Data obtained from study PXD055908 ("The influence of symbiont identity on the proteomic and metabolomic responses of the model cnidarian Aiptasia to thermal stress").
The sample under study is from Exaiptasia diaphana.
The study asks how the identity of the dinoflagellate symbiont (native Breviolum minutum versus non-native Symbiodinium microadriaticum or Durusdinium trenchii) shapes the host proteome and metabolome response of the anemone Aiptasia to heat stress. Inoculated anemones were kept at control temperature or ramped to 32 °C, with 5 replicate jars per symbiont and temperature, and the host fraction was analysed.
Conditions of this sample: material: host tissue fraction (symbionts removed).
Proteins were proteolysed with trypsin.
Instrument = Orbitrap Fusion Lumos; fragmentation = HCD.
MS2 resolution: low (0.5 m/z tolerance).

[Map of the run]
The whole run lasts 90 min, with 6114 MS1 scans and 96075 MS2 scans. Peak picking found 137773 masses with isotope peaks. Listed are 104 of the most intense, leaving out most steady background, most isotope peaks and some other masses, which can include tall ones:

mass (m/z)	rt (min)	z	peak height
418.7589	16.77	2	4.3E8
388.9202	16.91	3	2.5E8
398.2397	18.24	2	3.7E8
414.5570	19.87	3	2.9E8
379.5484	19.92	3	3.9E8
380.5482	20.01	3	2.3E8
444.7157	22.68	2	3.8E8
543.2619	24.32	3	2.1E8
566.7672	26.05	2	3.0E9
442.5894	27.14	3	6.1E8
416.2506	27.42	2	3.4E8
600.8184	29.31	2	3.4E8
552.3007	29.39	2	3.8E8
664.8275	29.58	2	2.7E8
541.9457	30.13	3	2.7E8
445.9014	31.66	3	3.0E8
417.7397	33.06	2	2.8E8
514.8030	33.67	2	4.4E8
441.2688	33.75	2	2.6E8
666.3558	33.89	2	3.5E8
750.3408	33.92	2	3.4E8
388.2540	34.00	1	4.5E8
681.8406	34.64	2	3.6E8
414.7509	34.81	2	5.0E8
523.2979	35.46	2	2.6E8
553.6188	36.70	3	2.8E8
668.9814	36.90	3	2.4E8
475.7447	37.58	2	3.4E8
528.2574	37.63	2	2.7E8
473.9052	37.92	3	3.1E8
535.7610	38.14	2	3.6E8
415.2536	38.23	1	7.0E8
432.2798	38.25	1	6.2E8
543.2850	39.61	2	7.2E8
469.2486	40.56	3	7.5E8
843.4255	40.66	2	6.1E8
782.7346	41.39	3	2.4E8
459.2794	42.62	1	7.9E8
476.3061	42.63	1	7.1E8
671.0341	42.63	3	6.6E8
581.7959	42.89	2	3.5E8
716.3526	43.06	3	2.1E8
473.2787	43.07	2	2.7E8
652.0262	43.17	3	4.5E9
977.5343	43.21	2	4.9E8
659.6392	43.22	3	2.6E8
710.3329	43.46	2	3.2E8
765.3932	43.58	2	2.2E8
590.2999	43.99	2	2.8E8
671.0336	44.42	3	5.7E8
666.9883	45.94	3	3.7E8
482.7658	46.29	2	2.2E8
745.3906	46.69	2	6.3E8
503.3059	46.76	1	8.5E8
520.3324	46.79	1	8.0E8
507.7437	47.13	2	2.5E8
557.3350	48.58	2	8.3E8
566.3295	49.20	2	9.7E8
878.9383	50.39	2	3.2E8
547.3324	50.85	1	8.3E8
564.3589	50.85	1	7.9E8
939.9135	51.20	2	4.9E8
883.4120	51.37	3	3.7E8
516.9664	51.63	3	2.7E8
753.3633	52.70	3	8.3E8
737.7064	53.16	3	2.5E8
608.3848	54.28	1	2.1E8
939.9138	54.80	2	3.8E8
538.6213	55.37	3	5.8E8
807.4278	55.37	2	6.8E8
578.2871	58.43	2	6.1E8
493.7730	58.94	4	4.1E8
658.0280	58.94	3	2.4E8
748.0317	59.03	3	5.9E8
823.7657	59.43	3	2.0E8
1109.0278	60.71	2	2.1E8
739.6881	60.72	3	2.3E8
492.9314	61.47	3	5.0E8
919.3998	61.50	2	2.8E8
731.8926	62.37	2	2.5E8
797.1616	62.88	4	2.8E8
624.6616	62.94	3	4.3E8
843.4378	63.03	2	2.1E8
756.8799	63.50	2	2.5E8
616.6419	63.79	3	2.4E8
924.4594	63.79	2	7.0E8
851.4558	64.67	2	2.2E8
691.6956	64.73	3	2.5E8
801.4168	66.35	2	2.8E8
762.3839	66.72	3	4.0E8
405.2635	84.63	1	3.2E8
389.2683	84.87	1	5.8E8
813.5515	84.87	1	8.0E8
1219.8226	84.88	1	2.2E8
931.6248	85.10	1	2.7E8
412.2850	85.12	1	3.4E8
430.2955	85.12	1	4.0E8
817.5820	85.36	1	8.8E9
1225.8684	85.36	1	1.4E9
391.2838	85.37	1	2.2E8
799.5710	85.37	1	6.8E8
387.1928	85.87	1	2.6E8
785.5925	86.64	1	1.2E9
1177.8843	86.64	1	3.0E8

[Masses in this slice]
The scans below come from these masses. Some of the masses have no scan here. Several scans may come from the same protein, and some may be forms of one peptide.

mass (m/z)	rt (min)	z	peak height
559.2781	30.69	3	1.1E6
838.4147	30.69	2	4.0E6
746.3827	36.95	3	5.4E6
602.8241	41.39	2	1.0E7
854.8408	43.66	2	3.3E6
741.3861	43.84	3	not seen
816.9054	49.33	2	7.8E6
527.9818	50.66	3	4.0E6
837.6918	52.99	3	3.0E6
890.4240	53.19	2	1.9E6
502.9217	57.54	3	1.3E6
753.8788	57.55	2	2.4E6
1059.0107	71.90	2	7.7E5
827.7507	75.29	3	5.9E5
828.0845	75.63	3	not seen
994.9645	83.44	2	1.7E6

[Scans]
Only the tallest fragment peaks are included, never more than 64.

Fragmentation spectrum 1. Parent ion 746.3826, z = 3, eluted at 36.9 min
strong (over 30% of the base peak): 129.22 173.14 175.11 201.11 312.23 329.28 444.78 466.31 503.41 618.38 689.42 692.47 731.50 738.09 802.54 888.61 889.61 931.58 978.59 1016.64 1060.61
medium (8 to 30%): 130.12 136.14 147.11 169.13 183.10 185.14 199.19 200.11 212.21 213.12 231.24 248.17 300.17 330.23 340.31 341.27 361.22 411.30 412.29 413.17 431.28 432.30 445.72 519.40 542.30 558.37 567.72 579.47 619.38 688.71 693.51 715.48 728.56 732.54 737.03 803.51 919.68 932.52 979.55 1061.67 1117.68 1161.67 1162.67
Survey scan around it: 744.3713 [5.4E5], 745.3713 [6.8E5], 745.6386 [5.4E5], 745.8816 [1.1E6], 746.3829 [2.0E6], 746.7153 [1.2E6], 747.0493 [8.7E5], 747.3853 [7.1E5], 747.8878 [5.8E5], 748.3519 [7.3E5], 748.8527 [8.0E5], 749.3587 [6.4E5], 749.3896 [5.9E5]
Annotated peaks: [(888.61, "y8"), (329.28, "y3"), (173.14, "a2"), (466.31, "y4"), (201.11, "b2"), (731.50, "y14^2"), (444.78, "y8^2"), (889.61, "y8+i"), (692.47, "y6"), (1016.64, "y10"), (175.11, "y1"), (312.23, "b3-NH3 or y3-NH3"), (579.47, "y5"), (1117.68, "y11"), (183.10, "b2-H2O"), (558.37, "b6"), (919.68, "y18^2"), (693.51, "y6+i")]
Peptide: SLQASAM[+15.9949]AQTDTGAPVIIHPGR
Probability correct: 0.99

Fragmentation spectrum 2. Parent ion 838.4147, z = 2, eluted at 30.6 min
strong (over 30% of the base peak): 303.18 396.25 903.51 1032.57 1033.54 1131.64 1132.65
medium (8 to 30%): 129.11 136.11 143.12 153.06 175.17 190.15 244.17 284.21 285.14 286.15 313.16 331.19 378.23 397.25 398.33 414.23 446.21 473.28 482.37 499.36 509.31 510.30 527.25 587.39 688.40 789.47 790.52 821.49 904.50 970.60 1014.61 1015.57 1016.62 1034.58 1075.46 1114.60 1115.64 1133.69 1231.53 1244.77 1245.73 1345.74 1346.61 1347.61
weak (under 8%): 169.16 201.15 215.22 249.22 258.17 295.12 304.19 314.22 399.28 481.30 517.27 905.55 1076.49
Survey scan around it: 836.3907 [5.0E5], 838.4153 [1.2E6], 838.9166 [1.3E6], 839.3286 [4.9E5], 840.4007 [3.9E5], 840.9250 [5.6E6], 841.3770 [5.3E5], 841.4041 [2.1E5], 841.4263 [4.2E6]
Annotated peaks: [(1131.64, "y10"), (1032.57, "y9"), (1132.65, "y10+i"), (1033.54, "y9+i"), (903.51, "y8"), (303.18, "y2"), (904.50, "y8+i"), (1244.77, "y11"), (414.23, "b5-H2O"), (789.47, "y7"), (1015.57, "y9-NH3"), (688.40, "y6"), (175.17, "y1"), (1114.60, "y10-NH3"), (1245.73, "y11+i"), (527.25, "b6-H2O"), (473.28, "y4"), (331.19, "b4"), (285.14, "y2-H2O"), (587.39, "y5"), (244.17, "b3"), (790.52, "y7+i"), (1016.62, "y9-NH3+i"), (1115.64, "y10-NH3+i"), (1345.74, "y12"), (313.16, "b4-H2O"), (517.27, "a6"), (169.16, "b2-H2O")]
Peptide: EGGSTIVENTTNGIQR
Probability correct: 0.99

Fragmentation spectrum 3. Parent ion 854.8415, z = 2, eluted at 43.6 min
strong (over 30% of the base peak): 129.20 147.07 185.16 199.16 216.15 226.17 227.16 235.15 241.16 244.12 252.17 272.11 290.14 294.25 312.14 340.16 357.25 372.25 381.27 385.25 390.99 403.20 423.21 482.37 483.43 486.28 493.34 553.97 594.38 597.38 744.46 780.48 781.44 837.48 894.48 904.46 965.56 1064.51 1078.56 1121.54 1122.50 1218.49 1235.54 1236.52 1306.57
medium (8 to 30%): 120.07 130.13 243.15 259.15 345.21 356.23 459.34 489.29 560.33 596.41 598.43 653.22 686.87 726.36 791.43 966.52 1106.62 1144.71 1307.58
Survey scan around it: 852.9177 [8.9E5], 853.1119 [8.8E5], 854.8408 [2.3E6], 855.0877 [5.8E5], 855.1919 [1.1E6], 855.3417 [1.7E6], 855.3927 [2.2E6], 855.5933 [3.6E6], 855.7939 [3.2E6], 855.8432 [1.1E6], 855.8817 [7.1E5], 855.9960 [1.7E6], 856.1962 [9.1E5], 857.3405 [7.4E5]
Annotated peaks: [(129.20, "y1-H2O"), (1121.54, "y9"), (290.14, "b2"), (272.11, "b2-H2O"), (385.25, "b3-H2O"), (1306.57, "y11"), (1235.54, "y10"), (597.38, "y5"), (147.07, "y1"), (294.25, "y2"), (482.37, "y4"), (904.46, "y7"), (744.46, "y6"), (1122.50, "y9+i"), (1064.51, "y8"), (381.27, "y3"), (403.20, "b3"), (1236.52, "y10+i"), (598.43, "y5+i"), (1307.58, "y11+i"), (120.07, "Imm-F"), (726.36, "y6-H2O"), (560.33, "a5")]
Peptide: EC[+57.0215]LANGC[+57.0215]C[+57.0215]FDTSFK
Probability correct: 0.99

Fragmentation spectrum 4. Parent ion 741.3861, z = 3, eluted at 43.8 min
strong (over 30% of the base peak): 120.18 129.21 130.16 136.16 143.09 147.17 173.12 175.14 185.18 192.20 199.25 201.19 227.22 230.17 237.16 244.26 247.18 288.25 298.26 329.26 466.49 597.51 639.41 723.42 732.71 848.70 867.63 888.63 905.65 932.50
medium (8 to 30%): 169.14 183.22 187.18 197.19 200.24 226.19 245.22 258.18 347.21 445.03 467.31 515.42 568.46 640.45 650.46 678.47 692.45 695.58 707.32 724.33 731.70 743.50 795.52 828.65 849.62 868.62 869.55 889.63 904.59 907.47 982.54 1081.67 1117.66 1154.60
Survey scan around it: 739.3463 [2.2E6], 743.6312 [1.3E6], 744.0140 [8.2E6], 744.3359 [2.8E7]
Annotated peaks: [(173.12, "a2"), (888.63, "y8"), (466.49, "y4"), (175.14, "y1"), (329.26, "y3 or b3"), (201.19, "b2"), (731.70, "y14^2"), (1117.66, "y11"), (183.22, "b2-H2O"), (889.63, "y8+i"), (692.45, "y6"), (743.50, "b8-NH3"), (445.03, "y8^2 or b9^2")]
Peptide: SLQASAMAQTDTGAPVIIHPGR selected as M+1
Probability correct: 0.90

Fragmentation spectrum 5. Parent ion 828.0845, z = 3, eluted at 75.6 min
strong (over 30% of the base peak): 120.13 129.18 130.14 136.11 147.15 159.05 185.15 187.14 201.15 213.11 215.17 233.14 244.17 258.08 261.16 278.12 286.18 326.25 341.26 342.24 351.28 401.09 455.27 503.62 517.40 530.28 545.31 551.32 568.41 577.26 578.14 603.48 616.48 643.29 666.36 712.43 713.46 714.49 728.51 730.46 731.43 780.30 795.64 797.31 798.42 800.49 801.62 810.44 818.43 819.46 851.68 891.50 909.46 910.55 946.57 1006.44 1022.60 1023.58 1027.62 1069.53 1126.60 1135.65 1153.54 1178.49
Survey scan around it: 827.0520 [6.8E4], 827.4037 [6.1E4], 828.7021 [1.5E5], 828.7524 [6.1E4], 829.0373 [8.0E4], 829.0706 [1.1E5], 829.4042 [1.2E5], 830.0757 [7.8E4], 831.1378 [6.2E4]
Annotated peaks: [(136.11, "Imm-Y"), (909.46, "y8"), (120.13, "Imm-F"), (278.12, "b2"), (795.64, "y14^2"), (910.55, "y8+i"), (730.46, "b13^2"), (1022.60, "y9"), (147.15, "y1"), (551.32, "y4"), (1135.65, "y10")]
Peptide: YNLSLGDEPLDEIISEAAEFKK selected as M+1
Probability correct: 0.90

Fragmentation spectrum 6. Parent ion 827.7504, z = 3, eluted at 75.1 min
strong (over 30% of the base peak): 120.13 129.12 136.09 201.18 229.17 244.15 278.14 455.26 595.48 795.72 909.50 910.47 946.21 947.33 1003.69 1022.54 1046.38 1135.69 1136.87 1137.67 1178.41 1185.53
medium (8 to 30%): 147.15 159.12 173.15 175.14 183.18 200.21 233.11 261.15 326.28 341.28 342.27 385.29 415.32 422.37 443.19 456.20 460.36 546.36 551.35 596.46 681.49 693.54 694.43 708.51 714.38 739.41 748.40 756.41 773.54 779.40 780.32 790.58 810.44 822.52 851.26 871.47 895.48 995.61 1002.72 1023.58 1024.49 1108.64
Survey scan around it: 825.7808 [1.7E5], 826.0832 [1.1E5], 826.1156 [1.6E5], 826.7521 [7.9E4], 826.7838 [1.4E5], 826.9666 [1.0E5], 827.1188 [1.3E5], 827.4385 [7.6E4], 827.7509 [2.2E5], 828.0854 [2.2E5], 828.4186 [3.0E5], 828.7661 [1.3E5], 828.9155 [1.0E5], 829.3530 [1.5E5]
Annotated peaks: [(278.14, "b2"), (136.09, "Imm-Y"), (795.72, "y14^2"), (909.50, "y8"), (1022.54, "y9"), (946.21, "y17^2"), (120.13, "Imm-F"), (910.47, "y8+i"), (129.12, "y1-H2O"), (1046.38, "y19^2"), (1135.69, "y10"), (1023.58, "y9+i"), (822.52, "y7"), (1002.72, "y18^2"), (693.54, "y6"), (551.35, "y4"), (773.54, "y21^3"), (422.37, "y3"), (261.15, "b2-NH3"), (147.15, "y1"), (681.49, "y12-H2O^2")]
Peptide: YNLSLGDEPLDEIISEAAEFKK
Probability correct: 0.99

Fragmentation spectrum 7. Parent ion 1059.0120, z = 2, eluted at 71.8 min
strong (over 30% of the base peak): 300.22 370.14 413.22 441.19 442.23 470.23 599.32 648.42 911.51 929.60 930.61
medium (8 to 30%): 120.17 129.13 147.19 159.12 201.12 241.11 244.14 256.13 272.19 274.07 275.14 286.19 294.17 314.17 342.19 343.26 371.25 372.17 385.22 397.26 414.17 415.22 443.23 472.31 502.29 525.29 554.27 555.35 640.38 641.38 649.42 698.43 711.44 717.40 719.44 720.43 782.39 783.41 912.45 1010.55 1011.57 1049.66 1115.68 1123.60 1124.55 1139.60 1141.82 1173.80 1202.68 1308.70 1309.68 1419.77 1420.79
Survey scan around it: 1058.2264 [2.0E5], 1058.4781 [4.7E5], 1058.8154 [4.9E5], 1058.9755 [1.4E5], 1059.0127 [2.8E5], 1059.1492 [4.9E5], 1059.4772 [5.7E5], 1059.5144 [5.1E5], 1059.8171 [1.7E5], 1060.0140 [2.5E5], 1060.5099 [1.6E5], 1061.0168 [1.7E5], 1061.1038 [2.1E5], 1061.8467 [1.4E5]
Annotated peaks: [(648.42, "y5"), (929.60, "y8"), (413.22, "b4"), (599.32, "b6"), (930.61, "y8+i"), (470.23, "b5"), (300.22, "b3"), (649.42, "y5+i"), (120.17, "Imm-F"), (698.43, "b7"), (1419.77, "y12"), (719.44, "y6"), (385.22, "a4"), (1202.68, "y10"), (1420.79, "y12+i"), (1115.68, "y9"), (129.13, "y1-H2O"), (275.14, "y2"), (159.12, "Imm-W"), (201.12, "b2"), (147.19, "y1"), (272.19, "a3")]
Peptide: C[+39.9949]GVIGEVGC[+57.0215]SWPLAPFEKK
Probability correct: 0.75
Lower-ranked matches: something unlisted (0.25)

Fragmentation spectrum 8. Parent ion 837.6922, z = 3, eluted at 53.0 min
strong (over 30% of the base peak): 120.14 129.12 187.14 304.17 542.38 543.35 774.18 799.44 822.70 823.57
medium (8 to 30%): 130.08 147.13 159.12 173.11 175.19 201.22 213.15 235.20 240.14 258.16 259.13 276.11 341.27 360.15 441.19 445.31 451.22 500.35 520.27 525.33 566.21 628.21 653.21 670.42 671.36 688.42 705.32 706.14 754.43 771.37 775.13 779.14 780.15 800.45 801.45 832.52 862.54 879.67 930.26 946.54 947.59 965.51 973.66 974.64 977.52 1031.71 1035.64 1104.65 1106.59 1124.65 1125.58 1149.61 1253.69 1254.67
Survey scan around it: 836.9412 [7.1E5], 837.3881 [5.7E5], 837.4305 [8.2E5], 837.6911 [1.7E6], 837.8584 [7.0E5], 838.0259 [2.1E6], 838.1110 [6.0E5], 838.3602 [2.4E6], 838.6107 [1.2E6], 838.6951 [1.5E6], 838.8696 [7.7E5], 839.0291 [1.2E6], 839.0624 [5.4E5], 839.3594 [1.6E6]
Annotated peaks: [(542.38, "y6"), (822.70, "y15^2"), (120.14, "Imm-F"), (304.17, "b2"), (543.35, "y6+i"), (774.18, "y14^2"), (799.44, "y8"), (1124.65, "b20-H2O^2"), (670.42, "y7"), (276.11, "a2"), (973.66, "y18^2"), (159.12, "y3^2"), (566.21, "b4"), (1106.59, "y10"), (175.19, "y1"), (946.54, "y9"), (930.26, "y17^2"), (653.21, "b5"), (1253.69, "y11"), (1104.65, "y20^2"), (451.22, "b3"), (879.67, "y16^2"), (445.31, "y5"), (705.32, "y13^2"), (1254.67, "y11+i"), (525.33, "y6-NH3")]
Peptide: C[+39.9949]C[+57.0215]FDSTNPHGVFC[+57.0215]FEKPGAAAR
Probability correct: 0.90

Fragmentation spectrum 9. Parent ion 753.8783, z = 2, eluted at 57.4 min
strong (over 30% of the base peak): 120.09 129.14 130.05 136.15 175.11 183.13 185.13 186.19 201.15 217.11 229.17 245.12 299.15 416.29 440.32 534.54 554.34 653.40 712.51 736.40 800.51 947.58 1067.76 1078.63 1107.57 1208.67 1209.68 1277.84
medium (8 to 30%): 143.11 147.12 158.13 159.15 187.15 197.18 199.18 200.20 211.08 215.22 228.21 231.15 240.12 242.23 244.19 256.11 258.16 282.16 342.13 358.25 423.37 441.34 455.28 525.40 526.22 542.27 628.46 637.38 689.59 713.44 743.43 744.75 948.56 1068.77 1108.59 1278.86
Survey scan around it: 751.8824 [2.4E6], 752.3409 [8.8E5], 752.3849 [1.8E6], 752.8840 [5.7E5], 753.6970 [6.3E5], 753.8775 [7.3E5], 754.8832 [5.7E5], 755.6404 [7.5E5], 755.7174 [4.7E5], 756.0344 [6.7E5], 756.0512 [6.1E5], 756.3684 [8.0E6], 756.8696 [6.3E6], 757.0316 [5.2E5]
Annotated peaks: [(1208.67, "y10"), (440.32, "y4"), (299.15, "b3"), (120.09, "Imm-F"), (1209.68, "y10+i"), (1107.57, "y9"), (554.34, "y5"), (175.11, "y1"), (947.58, "y8"), (800.51, "y7"), (653.40, "y6"), (1108.59, "y9+i"), (158.13, "a2 or y1-NH3"), (423.37, "y4-NH3"), (282.16, "b3-NH3"), (441.34, "y4+i"), (744.75, "precursor-H2O^2"), (948.56, "y8+i"), (542.27, "b5-H2O"), (228.21, "y2-H2O")]
Peptide: NAITC[+57.0215]FFVNPPAR
Probability correct: 0.99

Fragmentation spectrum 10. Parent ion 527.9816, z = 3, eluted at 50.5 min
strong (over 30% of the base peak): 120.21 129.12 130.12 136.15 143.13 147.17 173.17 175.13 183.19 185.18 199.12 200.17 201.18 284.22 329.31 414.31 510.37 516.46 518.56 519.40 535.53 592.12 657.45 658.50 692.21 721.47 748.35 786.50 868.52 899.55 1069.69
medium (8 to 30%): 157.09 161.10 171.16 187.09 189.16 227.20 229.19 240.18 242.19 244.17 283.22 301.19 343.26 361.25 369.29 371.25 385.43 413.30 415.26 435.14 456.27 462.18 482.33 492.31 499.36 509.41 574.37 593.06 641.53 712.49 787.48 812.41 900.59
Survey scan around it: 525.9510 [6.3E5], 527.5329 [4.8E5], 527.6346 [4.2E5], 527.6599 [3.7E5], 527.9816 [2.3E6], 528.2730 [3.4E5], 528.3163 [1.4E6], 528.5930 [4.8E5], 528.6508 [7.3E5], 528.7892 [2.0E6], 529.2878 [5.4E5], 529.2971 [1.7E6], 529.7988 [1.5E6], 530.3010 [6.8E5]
Annotated peaks: [(657.45, "y6"), (592.12, "y11^2"), (535.53, "y10^2"), (200.17, "b2"), (899.55, "y8"), (786.50, "y7"), (329.31, "y6^2"), (658.50, "y6+i"), (692.21, "y13^2"), (173.17, "y3^2"), (175.13, "y1"), (1069.69, "y10"), (301.19, "b3"), (787.48, "y7+i"), (157.09, "y1-H2O"), (641.53, "y12^2"), (283.22, "b3-H2O"), (900.59, "y8+i")]
Peptide: AQTVLGLIEPSKLGR
Probability correct: 0.99

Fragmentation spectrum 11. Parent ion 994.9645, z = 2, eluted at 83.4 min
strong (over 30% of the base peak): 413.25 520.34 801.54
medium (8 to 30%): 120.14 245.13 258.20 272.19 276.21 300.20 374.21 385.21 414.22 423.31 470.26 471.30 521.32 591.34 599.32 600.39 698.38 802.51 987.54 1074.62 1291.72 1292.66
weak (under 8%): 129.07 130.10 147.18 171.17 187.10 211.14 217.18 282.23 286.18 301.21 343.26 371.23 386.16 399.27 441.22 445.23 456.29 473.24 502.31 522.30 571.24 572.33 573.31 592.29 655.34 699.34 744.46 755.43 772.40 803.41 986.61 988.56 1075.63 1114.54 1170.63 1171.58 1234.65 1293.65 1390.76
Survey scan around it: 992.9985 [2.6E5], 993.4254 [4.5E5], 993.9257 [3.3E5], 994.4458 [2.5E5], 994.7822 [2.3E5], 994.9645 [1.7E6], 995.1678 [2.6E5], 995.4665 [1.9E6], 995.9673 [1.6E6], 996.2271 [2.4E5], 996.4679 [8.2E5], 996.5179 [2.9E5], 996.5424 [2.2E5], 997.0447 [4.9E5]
Annotated peaks: [(520.34, "y4"), (801.54, "y7"), (413.25, "b4"), (599.32, "b6"), (300.20, "b3"), (470.26, "b5"), (521.32, "y4+i"), (802.51, "y7+i"), (591.34, "y5"), (1291.72, "y11"), (698.38, "b7"), (385.21, "a4"), (276.21, "y2"), (1292.66, "y11+i"), (987.54, "y8"), (471.30, "b5+i"), (600.39, "b6+i"), (258.20, "y2-H2O"), (423.31, "y3"), (1074.62, "y9"), (414.22, "b4+i"), (272.19, "a3"), (120.14, "Imm-F"), (592.29, "y5+i"), (699.34, "b7+i"), (988.56, "y8+i"), (147.18, "y1"), (1075.63, "y9+i"), (573.31, "y5-H2O"), (502.31, "y4-H2O"), (755.43, "b8"), (129.07, "y1-H2O"), (1234.65, "y10"), (282.23, "b3-H2O"), (1390.76, "y12"), (571.24, "a6"), (1170.63, "b11-H2O")]
Peptide: C[+39.9949]GVIGEVGC[+57.0215]SWPLAPFEK
Probability correct: 0.70
Lower-ranked matches: something unlisted (0.30)

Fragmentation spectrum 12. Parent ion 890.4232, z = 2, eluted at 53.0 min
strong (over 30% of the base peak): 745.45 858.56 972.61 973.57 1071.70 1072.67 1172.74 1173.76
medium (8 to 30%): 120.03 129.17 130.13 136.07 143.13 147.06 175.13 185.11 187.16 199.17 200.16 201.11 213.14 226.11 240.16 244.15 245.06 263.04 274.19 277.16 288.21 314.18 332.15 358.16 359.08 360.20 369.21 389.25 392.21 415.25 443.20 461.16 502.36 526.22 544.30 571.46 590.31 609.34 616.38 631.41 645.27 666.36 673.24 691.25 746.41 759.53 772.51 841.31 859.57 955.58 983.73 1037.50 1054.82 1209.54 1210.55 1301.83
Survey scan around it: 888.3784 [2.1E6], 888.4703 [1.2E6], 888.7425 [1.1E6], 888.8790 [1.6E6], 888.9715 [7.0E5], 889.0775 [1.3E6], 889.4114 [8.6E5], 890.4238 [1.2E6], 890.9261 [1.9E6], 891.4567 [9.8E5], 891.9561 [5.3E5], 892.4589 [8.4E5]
Annotated peaks: [(972.61, "y8"), (1172.74, "y10"), (1071.70, "y9"), (858.56, "y7"), (973.57, "y8+i"), (745.45, "y6"), (1173.76, "y10+i"), (1072.67, "y9+i"), (461.16, "b4-H2O"), (175.13, "y1"), (389.25, "y3"), (502.36, "y4"), (288.21, "y2"), (631.41, "y5"), (746.41, "y6+i"), (1301.83, "y11"), (314.18, "b3-H2O"), (859.57, "y7+i"), (691.25, "b6-H2O"), (199.17, "b2-H2O"), (955.58, "y8-NH3"), (332.15, "b3")]
Peptide: ESDM[+15.9949]ETVNLNEITLR
Probability correct: 0.99

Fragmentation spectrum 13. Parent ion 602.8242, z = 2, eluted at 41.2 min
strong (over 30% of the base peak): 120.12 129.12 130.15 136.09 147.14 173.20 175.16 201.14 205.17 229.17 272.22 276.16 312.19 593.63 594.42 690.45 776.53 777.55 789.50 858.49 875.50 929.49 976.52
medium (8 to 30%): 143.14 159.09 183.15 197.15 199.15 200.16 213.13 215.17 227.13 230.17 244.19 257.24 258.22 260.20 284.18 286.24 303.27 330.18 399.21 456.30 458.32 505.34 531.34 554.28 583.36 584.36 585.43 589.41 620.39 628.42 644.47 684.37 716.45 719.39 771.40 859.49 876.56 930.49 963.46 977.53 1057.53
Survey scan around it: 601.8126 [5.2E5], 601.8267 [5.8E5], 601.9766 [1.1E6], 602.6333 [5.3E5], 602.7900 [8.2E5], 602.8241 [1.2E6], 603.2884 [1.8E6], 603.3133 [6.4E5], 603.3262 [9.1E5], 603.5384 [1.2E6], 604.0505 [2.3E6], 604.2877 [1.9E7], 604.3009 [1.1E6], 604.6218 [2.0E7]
Annotated peaks: [(776.53, "y8"), (201.14, "a2"), (129.12, "y1-H2O"), (312.19, "b3-H2O"), (777.55, "y8+i"), (593.63, "precursor-H2O^2"), (229.17, "b2"), (875.50, "y9"), (147.14, "y1"), (976.52, "y10"), (585.43, "b6"), (977.53, "y10+i"), (876.56, "y9+i"), (620.39, "y6"), (330.18, "b3"), (505.34, "y5"), (458.32, "a5"), (719.39, "y7"), (260.20, "y2")]
Peptide: DLTVGVDSTGIK
Probability correct: 0.99

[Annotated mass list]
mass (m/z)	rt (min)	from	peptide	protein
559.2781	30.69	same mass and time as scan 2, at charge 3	EGGSTIVENTTNGIQR	Parathion hydrolase-related protein (A0A913XMS1)
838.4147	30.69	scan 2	EGGSTIVENTTNGIQR	Parathion hydrolase-related protein (A0A913XMS1)
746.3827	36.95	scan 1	SLQASAM[+15.9949]AQTDTGAPVIIHPGR	Parathion hydrolase-related protein (A0A913XMS1)
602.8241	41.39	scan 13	DLTVGVDSTGIK	Parathion hydrolase-related protein (A0A913XMS1)
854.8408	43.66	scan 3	EC[+57.0215]LANGC[+57.0215]C[+57.0215]FDTSFK	P-type domain-containing protein (A0A913XBU6)
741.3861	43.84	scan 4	SLQASAMAQTDTGAPVIIHPGR selected as M+1	Parathion hydrolase-related protein (A0A913XMS1)
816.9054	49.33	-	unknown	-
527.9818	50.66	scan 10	AQTVLGLIEPSKLGR	Parathion hydrolase-related protein (A0A913XMS1)
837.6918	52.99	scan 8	C[+39.9949]C[+57.0215]FDSTNPHGVFC[+57.0215]FEKPGAAAR	P-type domain-containing protein (A0A913XBU6)
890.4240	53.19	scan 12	ESDM[+15.9949]ETVNLNEITLR	Parathion hydrolase-related protein (A0A913XMS1)
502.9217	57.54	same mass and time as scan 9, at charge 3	NAITC[+57.0215]FFVNPPAR	P-type domain-containing protein (A0A913XBU6)
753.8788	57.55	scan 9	NAITC[+57.0215]FFVNPPAR	P-type domain-containing protein (A0A913XBU6)
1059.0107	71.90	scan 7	C[+39.9949]GVIGEVGC[+57.0215]SWPLAPFEKK (uncertain)	Parathion hydrolase-related protein (A0A913XMS1), if the peptide is right
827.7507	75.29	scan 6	YNLSLGDEPLDEIISEAAEFKK	Parathion hydrolase-related protein (A0A913XMS1)
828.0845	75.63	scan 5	YNLSLGDEPLDEIISEAAEFKK selected as M+1	Parathion hydrolase-related protein (A0A913XMS1)
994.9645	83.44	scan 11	C[+39.9949]GVIGEVGC[+57.0215]SWPLAPFEK (uncertain)	Parathion hydrolase-related protein (A0A913XMS1), if the peptide is right

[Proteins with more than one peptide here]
- Scans 1, 2, 4, 5, 6, 10, 12 and 13: 6 peptides of Parathion hydrolase-related protein (A0A913XMS1). These scans cover residues 37-51, 72-86, 100-137, 184-195 and 215-236 of its 381 residues. Scans 7 and 11 may belong here too.
- Scans 3, 8 and 9: 3 peptides of P-type domain-containing protein (A0A913XBU6). These scans cover residues 150-171 and 192-218 of its 258 residues.